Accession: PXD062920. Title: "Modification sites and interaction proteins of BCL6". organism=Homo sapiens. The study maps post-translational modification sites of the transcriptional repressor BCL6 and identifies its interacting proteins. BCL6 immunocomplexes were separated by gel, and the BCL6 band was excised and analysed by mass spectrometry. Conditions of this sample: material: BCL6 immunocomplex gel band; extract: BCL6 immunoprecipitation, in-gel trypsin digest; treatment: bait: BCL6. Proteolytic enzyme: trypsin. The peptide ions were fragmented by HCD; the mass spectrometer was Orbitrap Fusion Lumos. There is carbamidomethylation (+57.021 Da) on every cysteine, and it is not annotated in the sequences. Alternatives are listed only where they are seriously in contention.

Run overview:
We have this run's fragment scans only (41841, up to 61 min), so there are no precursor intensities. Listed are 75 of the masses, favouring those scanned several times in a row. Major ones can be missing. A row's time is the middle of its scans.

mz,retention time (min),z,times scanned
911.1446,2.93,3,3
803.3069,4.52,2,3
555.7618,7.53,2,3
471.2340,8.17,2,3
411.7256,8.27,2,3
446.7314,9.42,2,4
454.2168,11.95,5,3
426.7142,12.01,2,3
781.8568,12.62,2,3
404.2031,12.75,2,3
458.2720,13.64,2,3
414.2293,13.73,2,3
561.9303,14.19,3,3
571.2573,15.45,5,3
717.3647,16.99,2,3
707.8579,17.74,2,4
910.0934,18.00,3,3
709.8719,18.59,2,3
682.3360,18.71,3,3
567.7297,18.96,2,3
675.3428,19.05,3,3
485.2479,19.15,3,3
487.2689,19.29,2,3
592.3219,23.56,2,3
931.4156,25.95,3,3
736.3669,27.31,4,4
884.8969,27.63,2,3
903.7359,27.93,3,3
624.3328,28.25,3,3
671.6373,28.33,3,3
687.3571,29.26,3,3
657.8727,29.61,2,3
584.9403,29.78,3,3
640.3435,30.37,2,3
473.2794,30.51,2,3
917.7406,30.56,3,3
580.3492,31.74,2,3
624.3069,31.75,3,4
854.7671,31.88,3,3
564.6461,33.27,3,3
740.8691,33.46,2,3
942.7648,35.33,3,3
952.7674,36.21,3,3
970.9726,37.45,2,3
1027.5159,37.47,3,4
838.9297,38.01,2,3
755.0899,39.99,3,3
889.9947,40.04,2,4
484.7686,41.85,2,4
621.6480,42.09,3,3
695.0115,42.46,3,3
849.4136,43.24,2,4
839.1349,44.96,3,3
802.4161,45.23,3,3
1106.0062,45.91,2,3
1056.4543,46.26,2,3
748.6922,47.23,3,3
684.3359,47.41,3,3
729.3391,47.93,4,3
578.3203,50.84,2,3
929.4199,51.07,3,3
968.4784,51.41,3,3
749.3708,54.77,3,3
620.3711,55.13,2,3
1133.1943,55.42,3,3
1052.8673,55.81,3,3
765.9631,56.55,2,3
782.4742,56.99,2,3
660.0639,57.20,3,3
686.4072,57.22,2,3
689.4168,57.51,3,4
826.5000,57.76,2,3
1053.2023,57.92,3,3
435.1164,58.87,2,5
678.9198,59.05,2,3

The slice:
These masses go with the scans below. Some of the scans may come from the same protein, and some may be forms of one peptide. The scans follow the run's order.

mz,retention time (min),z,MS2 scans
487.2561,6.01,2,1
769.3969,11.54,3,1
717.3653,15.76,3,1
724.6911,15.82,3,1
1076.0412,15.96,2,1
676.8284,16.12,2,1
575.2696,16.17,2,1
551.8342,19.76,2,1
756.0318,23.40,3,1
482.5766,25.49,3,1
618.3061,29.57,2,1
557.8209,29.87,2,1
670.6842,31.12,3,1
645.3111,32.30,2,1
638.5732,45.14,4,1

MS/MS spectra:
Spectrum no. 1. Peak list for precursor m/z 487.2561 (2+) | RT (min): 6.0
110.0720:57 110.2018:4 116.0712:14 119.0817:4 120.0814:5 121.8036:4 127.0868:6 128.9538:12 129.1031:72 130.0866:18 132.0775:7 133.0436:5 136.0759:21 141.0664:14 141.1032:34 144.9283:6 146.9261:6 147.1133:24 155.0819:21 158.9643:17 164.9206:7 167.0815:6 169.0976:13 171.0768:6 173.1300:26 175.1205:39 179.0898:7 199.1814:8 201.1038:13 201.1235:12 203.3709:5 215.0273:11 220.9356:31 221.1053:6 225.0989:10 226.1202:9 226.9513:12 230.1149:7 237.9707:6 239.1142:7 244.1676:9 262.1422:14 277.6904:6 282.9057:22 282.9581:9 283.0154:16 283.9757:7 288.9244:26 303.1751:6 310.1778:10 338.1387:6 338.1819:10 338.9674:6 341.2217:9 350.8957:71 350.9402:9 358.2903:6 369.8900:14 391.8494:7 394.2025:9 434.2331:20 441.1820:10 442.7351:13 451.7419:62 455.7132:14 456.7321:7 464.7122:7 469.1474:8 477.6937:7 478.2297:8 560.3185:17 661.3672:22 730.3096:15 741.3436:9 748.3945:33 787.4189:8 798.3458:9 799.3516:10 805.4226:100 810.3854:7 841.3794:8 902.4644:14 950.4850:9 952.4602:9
Proposed sequence: APGSTSNLAR, probability 99%
Source protein: G2 and S phase-expressed protein 1 (GTSE1, Q9NYZ3)
Fragment annotation: 141.1032 is a2, 169.0976 is b2, 175.1205 is y1, 226.1202 is b3, 442.7351 is y9-H2O++, 451.7419 is y9++, 560.3185 is y5, 661.3672 is y6, 748.3945 is y7, 787.4189 is y8-H2O, 805.4226 is y8

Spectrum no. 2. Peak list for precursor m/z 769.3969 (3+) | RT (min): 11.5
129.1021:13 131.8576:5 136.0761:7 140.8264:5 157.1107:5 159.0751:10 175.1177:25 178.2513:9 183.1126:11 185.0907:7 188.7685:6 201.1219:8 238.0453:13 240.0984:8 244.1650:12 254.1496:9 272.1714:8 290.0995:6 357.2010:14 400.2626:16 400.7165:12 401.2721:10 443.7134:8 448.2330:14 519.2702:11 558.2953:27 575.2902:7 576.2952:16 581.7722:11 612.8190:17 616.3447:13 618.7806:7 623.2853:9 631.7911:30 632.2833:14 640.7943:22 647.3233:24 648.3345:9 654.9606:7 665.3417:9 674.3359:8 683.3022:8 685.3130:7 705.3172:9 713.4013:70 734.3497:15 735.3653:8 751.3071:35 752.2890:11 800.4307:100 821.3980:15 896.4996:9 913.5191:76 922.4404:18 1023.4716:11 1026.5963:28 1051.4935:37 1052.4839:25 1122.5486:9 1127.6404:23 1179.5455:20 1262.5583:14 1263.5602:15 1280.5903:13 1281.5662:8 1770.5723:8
Proposed sequence: RYQAQSSTEQTLLSPSEKPR, probability 99%
Source protein: E3 ubiquitin-protein ligase TRIM41 (TRIM41, Q8WV44)
Fragment annotation: 136.0761 is immonium Y, 157.1107 is y1-H2O, 175.1177 is y1, 183.1126 is internal LS-H2O, 185.0907 is internal SP, 201.1219 is internal LS, 272.1714 is y2, 357.2010 is y6++, 400.2626 is y3, 400.7165 is y7++, 448.2330 is b3, 519.2702 is b4, 616.3447 is y5, 631.7911 is b11-H2O++, 632.2833 is b11-NH3++, 640.7943 is b11++, 647.3233 is b5, 713.4013 is y6, 734.3497 is b6, 800.4307 is y7, 821.3980 is b7, 896.4996 is y8-NH3, 913.5191 is y8, 922.4404 is b8, 1026.5963 is y9, 1051.4935 is b9, 1127.6404 is y10, 1179.5455 is b10, 1262.5583 is b11-H2O, 1263.5602 is b11-NH3, 1280.5903 is b11

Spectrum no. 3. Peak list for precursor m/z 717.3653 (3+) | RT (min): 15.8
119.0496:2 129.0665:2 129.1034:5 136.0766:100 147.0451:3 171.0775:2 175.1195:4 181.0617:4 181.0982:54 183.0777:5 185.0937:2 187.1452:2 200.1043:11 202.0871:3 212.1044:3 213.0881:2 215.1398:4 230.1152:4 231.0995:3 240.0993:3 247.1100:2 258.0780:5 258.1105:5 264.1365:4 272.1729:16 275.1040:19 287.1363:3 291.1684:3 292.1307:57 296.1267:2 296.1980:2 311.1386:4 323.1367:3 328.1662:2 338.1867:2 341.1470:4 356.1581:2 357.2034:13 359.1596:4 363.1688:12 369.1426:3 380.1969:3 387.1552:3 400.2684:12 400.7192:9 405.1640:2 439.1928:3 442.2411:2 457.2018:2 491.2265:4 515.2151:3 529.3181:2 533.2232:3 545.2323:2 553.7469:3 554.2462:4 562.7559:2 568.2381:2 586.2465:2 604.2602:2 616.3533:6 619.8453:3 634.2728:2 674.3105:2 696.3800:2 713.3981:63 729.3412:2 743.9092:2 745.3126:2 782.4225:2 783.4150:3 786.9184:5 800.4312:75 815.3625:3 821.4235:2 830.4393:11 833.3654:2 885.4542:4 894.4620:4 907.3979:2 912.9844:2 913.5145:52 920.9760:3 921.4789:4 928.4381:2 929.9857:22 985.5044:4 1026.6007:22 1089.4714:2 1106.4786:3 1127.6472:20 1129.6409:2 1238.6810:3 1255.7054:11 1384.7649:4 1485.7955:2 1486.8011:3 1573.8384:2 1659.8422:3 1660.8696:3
Compared with scan 2, the neutral mass is about 156.09 Da lighter. Shared peaks include that scan's y3, y6, y6++, y7, y7++, y8, y9 and y10. Moved by the same mass: scan 2's b3 to 292.1307 (b2 here), b4 to 363.1688 (b3 here), b5 to 491.2265 (b4 here).
Proposed sequence: YQAQSSTEQTLLSPSEKPR, probability 99%
Source protein: E3 ubiquitin-protein ligase TRIM41 (TRIM41, Q8WV44)
Fragment annotation: 136.0766 is immonium Y, 175.1195 is y1, 185.0937 is internal SP, 187.1452 is internal TL-CO, 200.1043 is internal QA, 212.1044 is internal QT-H2O, 213.0881 is internal TE-H2O, 215.1398 is internal TL, 230.1152 is internal QT, 231.0995 is internal TE, 240.0993 is internal EQ-H2O, 258.1105 is internal EQ, 264.1365 is a2, 272.1729 is y2, 275.1040 is b2-NH3, 287.1363 is internal AQS, 292.1307 is b2, 328.1662 is internal QAQ, 341.1470 is internal TEQ-H2O, 357.2034 is y6++, 359.1596 is internal TEQ, 363.1688 is b3, 400.2684 is y3, 400.7192 is y7++, 405.1640 is internal SSTE, 491.2265 is b4, 529.3181 is y4, 619.8453 is y11-NH3++, 713.3981 is y6, 782.4225 is y7-H2O, 786.9184 is y14++, 800.4312 is y7, 821.4235 is y15-H2O++, 830.4393 is y15++, 885.4542 is y16-H2O++, 894.4620 is y16++, 913.5145 is y8, 920.9760 is y17-H2O++, 921.4789 is y17-NH3++, 929.9857 is y17++, 985.5044 is y18-NH3++, 1026.6007 is y9, 1106.4786 is b10-H2O, 1127.6472 is y10, 1238.6810 is y11-NH3, 1255.7054 is y11, 1384.7649 is y12, 1485.7955 is y13, 1486.8011 is y13 iso1

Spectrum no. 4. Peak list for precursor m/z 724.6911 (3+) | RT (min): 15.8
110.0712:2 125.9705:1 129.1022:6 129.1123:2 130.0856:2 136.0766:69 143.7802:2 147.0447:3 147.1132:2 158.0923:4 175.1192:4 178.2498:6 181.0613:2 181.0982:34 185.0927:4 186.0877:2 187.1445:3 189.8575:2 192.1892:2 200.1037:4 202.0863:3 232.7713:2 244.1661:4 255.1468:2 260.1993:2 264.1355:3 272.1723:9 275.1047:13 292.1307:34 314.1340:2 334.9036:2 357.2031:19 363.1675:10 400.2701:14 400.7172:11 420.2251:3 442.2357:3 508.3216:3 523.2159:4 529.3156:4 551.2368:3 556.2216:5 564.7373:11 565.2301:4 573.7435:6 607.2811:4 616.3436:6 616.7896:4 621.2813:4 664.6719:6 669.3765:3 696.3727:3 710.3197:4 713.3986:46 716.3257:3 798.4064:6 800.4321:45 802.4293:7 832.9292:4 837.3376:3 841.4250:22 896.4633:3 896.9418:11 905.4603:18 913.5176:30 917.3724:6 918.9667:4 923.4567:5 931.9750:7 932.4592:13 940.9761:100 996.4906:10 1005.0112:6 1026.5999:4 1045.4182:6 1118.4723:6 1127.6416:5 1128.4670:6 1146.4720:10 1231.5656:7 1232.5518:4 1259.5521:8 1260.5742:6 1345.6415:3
Against scan 3, the neutral mass is about 21.98 Da heavier. The peaks in common include that scan's y4, y6, y6++, y7, y7++, y8, y9 and y10. Moved by the same mass, divided by the ion's charge: that scan's y15++ to 841.4250, y16++ to 905.4603, y17++ to 940.9761.
Proposed sequence: YQAQSSTEQTLLSPSEKPR with a sodium ion in place of a proton (+21.982 Da); the site is not settled, probability 90%
Source protein: E3 ubiquitin-protein ligase TRIM41 (TRIM41, Q8WV44)
Fragment annotation: 136.0766 is immonium Y, 158.0923 is y1-NH3, 175.1192 is y1, 185.0927 is internal SP, 200.1037 is internal QA, 255.1468 is y2-NH3, 264.1355 is a2, 272.1723 is y2, 275.1047 is b2-NH3, 292.1307 is b2, 314.1340 is internal PSE, 357.2031 is y6++, 363.1675 is b3, 400.2701 is y3, 400.7172 is y7++, 529.3156 is y4, 616.3436 is y5, 696.3727 is y6-NH3, 713.3986 is y6, 800.4321 is y7, 832.9292 is y15-NH3++, 841.4250 is y15++, 896.4633 is y16-H2O++, 896.9418 is y16-NH3++, 905.4603 is y16++, 913.5176 is y8, 917.3724 is b8, 931.9750 is y17-H2O++, 932.4592 is y17-NH3++, 940.9761 is y17++, 996.4906 is y18-NH3++, 1005.0112 is y18++, 1026.5999 is y9, 1045.4182 is b9, 1118.4723 is a10, 1127.6416 is y10, 1128.4670 is b10-H2O, 1146.4720 is b10, 1231.5656 is a11, 1259.5521 is b11

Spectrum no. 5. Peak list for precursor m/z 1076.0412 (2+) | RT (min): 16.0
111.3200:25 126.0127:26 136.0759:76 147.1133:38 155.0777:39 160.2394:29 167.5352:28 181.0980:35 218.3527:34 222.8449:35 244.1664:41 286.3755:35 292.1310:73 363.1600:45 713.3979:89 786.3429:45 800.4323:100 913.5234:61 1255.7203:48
Proposed sequence: YQAQSSTEQTLLSPSEKPR selected as M+1, probability 90%
Source protein: E3 ubiquitin-protein ligase TRIM41 (TRIM41, Q8WV44)
Fragment annotation: 136.0759 is immonium Y, 292.1310 is b2, 363.1600 is b3, 713.3979 is y6, 800.4323 is y7, 913.5234 is y8, 1255.7203 is y11

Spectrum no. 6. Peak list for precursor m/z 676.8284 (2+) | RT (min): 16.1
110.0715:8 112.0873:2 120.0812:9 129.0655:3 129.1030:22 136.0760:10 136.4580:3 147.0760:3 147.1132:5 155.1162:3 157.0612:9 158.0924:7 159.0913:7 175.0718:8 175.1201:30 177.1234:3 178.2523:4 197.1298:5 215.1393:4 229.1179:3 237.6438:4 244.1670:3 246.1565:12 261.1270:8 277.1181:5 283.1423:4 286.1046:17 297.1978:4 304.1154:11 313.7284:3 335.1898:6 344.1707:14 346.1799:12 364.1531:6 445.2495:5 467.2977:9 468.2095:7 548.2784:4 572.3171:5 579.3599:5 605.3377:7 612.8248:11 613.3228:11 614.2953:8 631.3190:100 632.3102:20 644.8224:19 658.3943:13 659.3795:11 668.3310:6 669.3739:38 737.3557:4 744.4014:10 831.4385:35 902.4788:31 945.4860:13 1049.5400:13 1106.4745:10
Proposed sequence: SSEFASIPANSSR, probability 99%
Source protein: G2 and S phase-expressed protein 1 (GTSE1, Q9NYZ3)
Fragment annotation: 112.0873 is immonium R-NH3, 120.0812 is immonium F, 147.0760 is a2, 157.0612 is b2-H2O, 158.0924 is y1-NH3, 175.0718 is b2, 175.1201 is y1, 277.1181 is internal EF, 283.1423 is internal PAN, 286.1046 is b3-H2O, 304.1154 is b3, 364.1531 is internal SEF, 614.2953 is y6-NH3, 631.3190 is y6, 744.4014 is y7, 831.4385 is y8, 902.4788 is y9, 1049.5400 is y10

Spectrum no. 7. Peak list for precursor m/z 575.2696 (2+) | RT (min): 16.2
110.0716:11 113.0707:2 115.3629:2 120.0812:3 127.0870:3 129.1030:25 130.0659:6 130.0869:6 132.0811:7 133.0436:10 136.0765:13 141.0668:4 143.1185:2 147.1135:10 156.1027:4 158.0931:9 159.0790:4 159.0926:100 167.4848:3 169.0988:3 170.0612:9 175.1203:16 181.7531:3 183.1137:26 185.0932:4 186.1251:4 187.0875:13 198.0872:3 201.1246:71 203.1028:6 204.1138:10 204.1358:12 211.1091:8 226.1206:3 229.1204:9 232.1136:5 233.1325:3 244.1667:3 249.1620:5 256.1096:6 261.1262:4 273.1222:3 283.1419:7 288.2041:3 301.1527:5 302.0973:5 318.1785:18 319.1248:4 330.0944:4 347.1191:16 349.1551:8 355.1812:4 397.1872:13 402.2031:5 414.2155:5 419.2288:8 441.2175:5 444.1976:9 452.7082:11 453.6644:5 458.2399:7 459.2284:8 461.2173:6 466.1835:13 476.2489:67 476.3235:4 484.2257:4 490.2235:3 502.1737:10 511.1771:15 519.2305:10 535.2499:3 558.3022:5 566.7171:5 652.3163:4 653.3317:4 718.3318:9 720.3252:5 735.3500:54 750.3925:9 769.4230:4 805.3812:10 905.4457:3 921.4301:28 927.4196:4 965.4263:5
Proposed sequence: EVWCVGTNGK, probability 99%
Source protein: E3 ubiquitin-protein ligase TRIM41 (TRIM41, Q8WV44)
Fragment annotation: 129.1030 is y1-H2O, 130.0869 is y1-NH3, 133.0436 is immonium C(cam), 141.0668 is internal GT-H2O, 147.1135 is y1, 159.0790 is internal GT, 159.0926 is immonium W, 186.1251 is y2-H2O, 201.1246 is a2, 204.1358 is y2, 211.1091 is b2-H2O, 229.1204 is b2, 273.1222 is internal GTN, 301.1527 is y3-NH3, 318.1785 is y3, 319.1248 is internal WC-CO, 347.1191 is internal WC, 397.1872 is b3-H2O, 402.2031 is y4-NH3, 419.2288 is y4, 452.7082 is y8-NH3++, 458.2399 is y5-H2O, 459.2284 is y5-NH3, 461.2173 is y8++, 476.2489 is y5, 718.3318 is y7-NH3, 735.3500 is y7, 921.4301 is y8

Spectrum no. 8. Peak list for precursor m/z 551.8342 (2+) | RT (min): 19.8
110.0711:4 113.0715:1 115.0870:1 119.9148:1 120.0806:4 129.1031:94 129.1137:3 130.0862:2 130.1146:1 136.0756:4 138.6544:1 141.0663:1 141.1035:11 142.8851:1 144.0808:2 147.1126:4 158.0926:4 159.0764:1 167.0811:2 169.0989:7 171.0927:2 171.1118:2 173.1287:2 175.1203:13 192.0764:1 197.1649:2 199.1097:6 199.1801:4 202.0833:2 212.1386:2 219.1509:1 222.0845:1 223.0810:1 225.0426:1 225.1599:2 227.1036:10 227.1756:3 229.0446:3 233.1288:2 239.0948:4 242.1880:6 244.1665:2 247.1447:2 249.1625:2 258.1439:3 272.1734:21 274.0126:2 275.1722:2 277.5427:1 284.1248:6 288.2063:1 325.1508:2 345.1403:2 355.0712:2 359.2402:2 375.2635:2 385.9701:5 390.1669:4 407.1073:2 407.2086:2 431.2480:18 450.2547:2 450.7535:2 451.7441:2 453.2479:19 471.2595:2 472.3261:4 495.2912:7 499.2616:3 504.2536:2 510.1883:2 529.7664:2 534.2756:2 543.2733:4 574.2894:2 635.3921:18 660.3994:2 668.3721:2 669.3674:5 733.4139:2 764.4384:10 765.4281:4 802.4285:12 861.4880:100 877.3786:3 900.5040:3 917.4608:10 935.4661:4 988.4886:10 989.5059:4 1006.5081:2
Proposed sequence: IKPEYLALR, probability 99%
Source protein: Polynucleotide 5'-hydroxyl-kinase NOL9 (NOL9, Q5SY16)
Fragment annotation: 129.1137 is immonium R, 136.0756 is immonium Y, 158.0926 is y1-NH3, 175.1203 is y1, 225.1599 is b2-NH3, 242.1880 is b2, 288.2063 is y2, 359.2402 is y3, 390.1669 is internal PEY, 431.2480 is y7++, 472.3261 is y4, 495.2912 is y8++, 574.2894 is internal PEYLA, 635.3921 is y5, 764.4384 is y6, 861.4880 is y7

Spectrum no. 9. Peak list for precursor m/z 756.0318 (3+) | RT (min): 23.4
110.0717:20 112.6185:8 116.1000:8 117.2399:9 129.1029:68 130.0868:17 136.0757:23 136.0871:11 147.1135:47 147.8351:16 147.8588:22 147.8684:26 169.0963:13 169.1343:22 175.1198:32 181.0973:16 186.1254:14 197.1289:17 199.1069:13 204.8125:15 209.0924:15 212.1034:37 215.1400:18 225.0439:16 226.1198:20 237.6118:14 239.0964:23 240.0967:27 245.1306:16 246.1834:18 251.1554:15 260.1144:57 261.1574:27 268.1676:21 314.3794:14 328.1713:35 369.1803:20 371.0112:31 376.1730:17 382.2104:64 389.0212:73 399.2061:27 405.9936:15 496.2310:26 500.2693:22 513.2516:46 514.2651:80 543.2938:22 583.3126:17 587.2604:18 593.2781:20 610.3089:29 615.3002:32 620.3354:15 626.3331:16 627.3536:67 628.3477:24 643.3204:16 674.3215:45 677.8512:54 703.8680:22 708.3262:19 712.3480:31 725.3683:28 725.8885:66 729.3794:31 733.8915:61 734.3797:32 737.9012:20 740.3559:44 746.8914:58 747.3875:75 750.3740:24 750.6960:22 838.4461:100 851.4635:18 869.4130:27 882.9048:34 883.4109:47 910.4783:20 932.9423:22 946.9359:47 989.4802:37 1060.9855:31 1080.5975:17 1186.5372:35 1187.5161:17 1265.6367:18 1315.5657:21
Proposed sequence: IREDLPNLESSEETEQINK with a sodium ion in place of a proton (+21.982 Da); the site is not settled, probability 90%
Source protein: Vacuolar protein sorting-associated protein 35 (VPS35, Q96QK1)
Fragment annotation: 129.1029 is y1-H2O, 130.0868 is y1-NH3, 147.1135 is y1, 261.1574 is y2, 382.2104 is b3-NH3, 514.2651 is b4, 627.3536 is b5, 838.4461 is b7, 882.9048 is b15++, 883.4109 is y7, 946.9359 is b16++, 1186.5372 is y10, 1315.5657 is y11

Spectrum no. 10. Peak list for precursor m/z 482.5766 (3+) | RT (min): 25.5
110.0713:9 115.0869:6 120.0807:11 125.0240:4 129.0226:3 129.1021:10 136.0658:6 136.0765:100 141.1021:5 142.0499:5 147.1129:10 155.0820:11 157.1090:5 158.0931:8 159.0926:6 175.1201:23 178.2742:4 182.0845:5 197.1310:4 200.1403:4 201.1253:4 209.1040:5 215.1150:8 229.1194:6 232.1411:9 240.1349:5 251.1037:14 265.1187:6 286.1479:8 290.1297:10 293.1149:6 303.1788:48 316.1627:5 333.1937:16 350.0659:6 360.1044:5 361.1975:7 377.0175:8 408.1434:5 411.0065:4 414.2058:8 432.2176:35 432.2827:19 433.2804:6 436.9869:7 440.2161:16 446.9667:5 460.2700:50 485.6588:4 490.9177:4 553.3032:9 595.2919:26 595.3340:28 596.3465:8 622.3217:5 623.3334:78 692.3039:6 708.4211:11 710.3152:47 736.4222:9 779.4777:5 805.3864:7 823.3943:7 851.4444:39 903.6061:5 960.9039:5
Proposed sequence: RFGVYLDYEAGR, probability 99%
Source protein: E3 ubiquitin-protein ligase TRIM41 (TRIM41, Q8WV44)
Fragment annotation: 120.0807 is immonium F, 136.0765 is immonium Y, 157.1090 is y1-H2O, 158.0931 is y1-NH3, 175.1201 is y1, 201.1253 is internal LD-CO, 215.1150 is y2-NH3, 229.1194 is internal LD, 232.1411 is y2, 265.1187 is internal YE-CO, 286.1479 is y3-NH3, 293.1149 is internal YE, 303.1788 is y3, 361.1975 is b3, 408.1434 is internal DYE, 414.2058 is y4-H2O, 432.2176 is y4, 460.2700 is b4, 595.2919 is y5, 595.3340 is a5, 623.3334 is b5, 692.3039 is y6-H2O, 708.4211 is a6, 710.3152 is y6, 736.4222 is b6, 805.3864 is y7-H2O, 823.3943 is y7, 851.4444 is b7

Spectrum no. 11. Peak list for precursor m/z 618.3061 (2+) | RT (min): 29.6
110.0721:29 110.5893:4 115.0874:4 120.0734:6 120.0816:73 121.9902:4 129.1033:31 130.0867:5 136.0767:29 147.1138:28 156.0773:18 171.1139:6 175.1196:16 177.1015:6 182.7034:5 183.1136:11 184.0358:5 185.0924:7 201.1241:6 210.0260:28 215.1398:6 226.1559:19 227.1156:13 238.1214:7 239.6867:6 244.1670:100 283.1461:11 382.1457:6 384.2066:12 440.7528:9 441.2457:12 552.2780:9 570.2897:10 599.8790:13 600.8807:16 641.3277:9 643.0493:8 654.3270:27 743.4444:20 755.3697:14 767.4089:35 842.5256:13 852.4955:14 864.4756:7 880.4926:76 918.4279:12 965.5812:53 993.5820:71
Proposed sequence: LGFYNAETLAH, probability 99%
Source protein: E3 ubiquitin-protein ligase TRIM41 (TRIM41, Q8WV44)
Fragment annotation: 110.0721 is immonium H, 120.0816 is immonium F, 136.0767 is immonium Y, 156.0773 is y1, 171.1139 is b2, 227.1156 is y2, 441.2457 is y4, 552.2780 is y5-H2O, 570.2897 is y5, 641.3277 is y6, 755.3697 is y7, 918.4279 is y8

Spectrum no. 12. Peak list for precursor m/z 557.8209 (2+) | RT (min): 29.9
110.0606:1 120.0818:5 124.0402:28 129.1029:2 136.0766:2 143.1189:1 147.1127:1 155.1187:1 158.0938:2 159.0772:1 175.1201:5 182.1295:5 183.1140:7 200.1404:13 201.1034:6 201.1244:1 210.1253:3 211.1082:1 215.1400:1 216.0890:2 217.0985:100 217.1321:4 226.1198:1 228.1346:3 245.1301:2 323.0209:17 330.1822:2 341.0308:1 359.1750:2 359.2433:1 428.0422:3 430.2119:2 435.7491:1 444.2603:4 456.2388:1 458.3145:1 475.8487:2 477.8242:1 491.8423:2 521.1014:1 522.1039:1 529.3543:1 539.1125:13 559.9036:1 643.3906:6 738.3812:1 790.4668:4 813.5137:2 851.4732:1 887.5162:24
Proposed sequence: QVPFNAVALR, probability 99%
Source protein: Polynucleotide 5'-hydroxyl-kinase NOL9 (NOL9, Q5SY16)
Fragment annotation: 120.0818 is immonium F, 158.0938 is y1-NH3, 175.1201 is y1, 200.1404 is a2, 210.1253 is b2-H2O, 211.1082 is b2-NH3, 228.1346 is b2, 359.1750 is internal PFN, 359.2433 is y3, 430.2119 is internal PFNA, 435.7491 is y8-NH3++, 444.2603 is y8++, 458.3145 is y4, 529.3543 is y5, 643.3906 is y6, 738.3812 is b7-H2O, 790.4668 is y7, 887.5162 is y8

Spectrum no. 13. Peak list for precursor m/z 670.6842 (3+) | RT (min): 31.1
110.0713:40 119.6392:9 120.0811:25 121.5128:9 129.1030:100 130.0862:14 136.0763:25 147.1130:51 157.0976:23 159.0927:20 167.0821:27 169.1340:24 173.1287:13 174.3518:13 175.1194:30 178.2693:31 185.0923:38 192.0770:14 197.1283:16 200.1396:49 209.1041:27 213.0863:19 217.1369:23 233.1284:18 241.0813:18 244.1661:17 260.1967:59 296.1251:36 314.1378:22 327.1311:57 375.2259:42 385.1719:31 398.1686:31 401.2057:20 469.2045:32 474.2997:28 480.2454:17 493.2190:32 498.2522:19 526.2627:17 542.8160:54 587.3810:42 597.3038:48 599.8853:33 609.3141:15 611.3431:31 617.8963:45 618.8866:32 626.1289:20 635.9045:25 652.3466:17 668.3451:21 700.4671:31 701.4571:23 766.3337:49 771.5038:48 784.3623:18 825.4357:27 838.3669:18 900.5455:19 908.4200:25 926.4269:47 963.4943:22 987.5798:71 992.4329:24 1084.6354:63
Proposed sequence: EEAKPGGDAAPSEALLVDIK, probability 99%
Source protein: G2 and S phase-expressed protein 1 (GTSE1, Q9NYZ3)
Fragment annotation: 129.1030 is y1-H2O, 130.0862 is y1-NH3, 147.1130 is y1, 241.0813 is b2-H2O, 260.1967 is y2, 296.1251 is internal PSE-H2O, 314.1378 is internal PSE, 327.1311 is internal PGGD, 375.2259 is y3, 385.1719 is internal APSE, 398.1686 is internal PGGDA, 401.2057 is internal SEAL, 469.2045 is internal PGGDAA, 474.2997 is y4, 542.8160 is y10++, 587.3810 is y5, 611.3431 is internal PSEALL, 700.4671 is y6, 766.3337 is b8-H2O, 771.5038 is y7, 784.3623 is b8, 838.3669 is b9-NH3, 900.5455 is y8, 908.4200 is b10-H2O, 926.4269 is b10, 987.5798 is y9, 1084.6354 is y10

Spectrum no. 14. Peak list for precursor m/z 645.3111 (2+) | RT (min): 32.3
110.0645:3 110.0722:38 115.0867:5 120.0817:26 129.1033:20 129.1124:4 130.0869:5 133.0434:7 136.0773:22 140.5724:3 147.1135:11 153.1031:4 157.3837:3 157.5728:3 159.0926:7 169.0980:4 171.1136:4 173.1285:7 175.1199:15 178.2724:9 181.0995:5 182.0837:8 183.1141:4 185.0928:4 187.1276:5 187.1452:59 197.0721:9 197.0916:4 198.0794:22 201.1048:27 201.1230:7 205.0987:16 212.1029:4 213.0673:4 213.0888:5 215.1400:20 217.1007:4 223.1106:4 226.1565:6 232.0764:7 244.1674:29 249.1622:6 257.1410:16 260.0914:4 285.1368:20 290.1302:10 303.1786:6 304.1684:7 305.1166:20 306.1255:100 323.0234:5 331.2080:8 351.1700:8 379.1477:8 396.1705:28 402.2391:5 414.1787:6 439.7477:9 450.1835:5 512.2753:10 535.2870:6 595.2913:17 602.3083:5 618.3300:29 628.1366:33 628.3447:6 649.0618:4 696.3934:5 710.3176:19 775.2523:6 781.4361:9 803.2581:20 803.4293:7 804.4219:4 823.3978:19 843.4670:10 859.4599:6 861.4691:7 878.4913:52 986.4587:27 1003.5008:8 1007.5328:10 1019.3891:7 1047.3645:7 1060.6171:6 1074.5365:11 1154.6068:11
Against scan 10, the neutral mass is about 156.10 Da lighter. The peaks in common include that scan's y1, y3, y5, y6 and y7. Moved by the same mass: that scan's b3 to 205.0987 (b2 here), b4 to 304.1684 (b3 here).
Proposed sequence: FGVYLDYEAGR, probability 99%
Source protein: E3 ubiquitin-protein ligase TRIM41 (TRIM41, Q8WV44)
Fragment annotation: 120.0817 is immonium F, 136.0773 is immonium Y, 175.1199 is y1, 205.0987 is b2, 303.1786 is y3, 304.1684 is b3, 595.2913 is y5, 710.3176 is y6, 823.3978 is y7, 986.4587 is y8

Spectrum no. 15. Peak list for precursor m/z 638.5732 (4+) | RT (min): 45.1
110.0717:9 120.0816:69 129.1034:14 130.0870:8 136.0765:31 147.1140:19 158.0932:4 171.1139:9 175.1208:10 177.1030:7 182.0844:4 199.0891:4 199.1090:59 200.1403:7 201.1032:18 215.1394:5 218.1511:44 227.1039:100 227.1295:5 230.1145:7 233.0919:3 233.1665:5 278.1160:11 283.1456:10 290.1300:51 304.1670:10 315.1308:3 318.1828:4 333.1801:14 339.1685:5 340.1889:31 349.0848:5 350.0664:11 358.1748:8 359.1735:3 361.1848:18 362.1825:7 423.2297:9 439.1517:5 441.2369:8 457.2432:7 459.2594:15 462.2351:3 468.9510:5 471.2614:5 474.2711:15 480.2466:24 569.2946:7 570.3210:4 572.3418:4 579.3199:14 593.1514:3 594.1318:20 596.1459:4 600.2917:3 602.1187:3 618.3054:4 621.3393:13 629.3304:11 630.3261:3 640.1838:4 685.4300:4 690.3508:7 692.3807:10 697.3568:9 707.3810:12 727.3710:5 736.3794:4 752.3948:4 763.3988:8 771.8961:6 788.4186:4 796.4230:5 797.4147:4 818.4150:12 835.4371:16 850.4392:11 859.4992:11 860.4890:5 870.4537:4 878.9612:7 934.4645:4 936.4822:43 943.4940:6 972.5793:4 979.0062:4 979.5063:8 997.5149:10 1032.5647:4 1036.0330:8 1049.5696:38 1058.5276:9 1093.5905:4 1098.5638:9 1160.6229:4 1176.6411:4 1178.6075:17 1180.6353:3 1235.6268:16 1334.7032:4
Proposed sequence: LGFYNAETLAHVHTFSAAFLGER, probability 99%
Source protein: E3 ubiquitin-protein ligase TRIM41 (TRIM41, Q8WV44)
Fragment annotation: 110.0717 is immonium H, 120.0816 is immonium F, 136.0765 is immonium Y, 158.0932 is y1-NH3, 171.1139 is b2, 175.1208 is y1, 230.1145 is internal SAA, 304.1670 is y2, 315.1308 is internal NAE, 318.1828 is b3, 361.1848 is y3, 457.2432 is y4-NH3, 474.2711 is y4, 600.2917 is b11-H2O++, 618.3054 is y11++, 621.3393 is y5, 629.3304 is y17+++, 692.3807 is y6, 727.3710 is b13++, 736.3794 is y13++, 763.3988 is y7, 771.8961 is y14++, 850.4392 is y8, 870.4537 is y16-NH3++, 878.9612 is y16++, 934.4645 is y17-H2O++, 943.4940 is y17++, 979.0062 is y18++, 979.5063 is y9-H2O, 997.5149 is y9, 1036.0330 is y19++, 1098.5638 is y10, 1235.6268 is y11, 1334.7032 is y12

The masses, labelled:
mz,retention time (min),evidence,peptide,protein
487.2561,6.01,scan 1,APGSTSNLAR,GTSE1
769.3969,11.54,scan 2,RYQAQSSTEQTLLSPSEKPR,TRIM41
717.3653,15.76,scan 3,YQAQSSTEQTLLSPSEKPR,TRIM41
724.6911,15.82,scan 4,"YQAQSSTEQTLLSPSEKPR plus a sodium ion in place of a proton (+21.982 Da), site not determined",TRIM41
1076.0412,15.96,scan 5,YQAQSSTEQTLLSPSEKPR selected as M+1,TRIM41
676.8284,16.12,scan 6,SSEFASIPANSSR,GTSE1
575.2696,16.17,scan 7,EVWCVGTNGK,TRIM41
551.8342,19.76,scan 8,IKPEYLALR,NOL9
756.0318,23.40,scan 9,IREDLPNLESSEETEQINK with a sodium ion in place of a proton (+21.982 Da) (unlocalised),VPS35
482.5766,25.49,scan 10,RFGVYLDYEAGR,TRIM41
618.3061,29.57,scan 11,LGFYNAETLAH,TRIM41
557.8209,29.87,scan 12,QVPFNAVALR,NOL9
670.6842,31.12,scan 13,EEAKPGGDAAPSEALLVDIK,GTSE1
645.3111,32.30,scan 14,FGVYLDYEAGR,TRIM41
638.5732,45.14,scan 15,LGFYNAETLAHVHTFSAAFLGER,TRIM41

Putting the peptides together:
- Scans 1, 6 and 13: 3 peptides of G2 and S phase-expressed protein 1 (GTSE1, Q9NYZ3). These scans cover residues 319-328, 353-365 and 630-649 of its 739 residues.
- Scans 2, 3, 4, 5, 7, 10, 11, 14 and 15: 7 peptides of E3 ubiquitin-protein ligase TRIM41 (TRIM41, Q8WV44). These scans cover residues 548-612 of its 630 residues.
- Scans 8 and 12: 2 peptides of Polynucleotide 5'-hydroxyl-kinase NOL9 (NOL9, Q5SY16). These scans cover residues 254-262 and 549-558 of its 702 residues.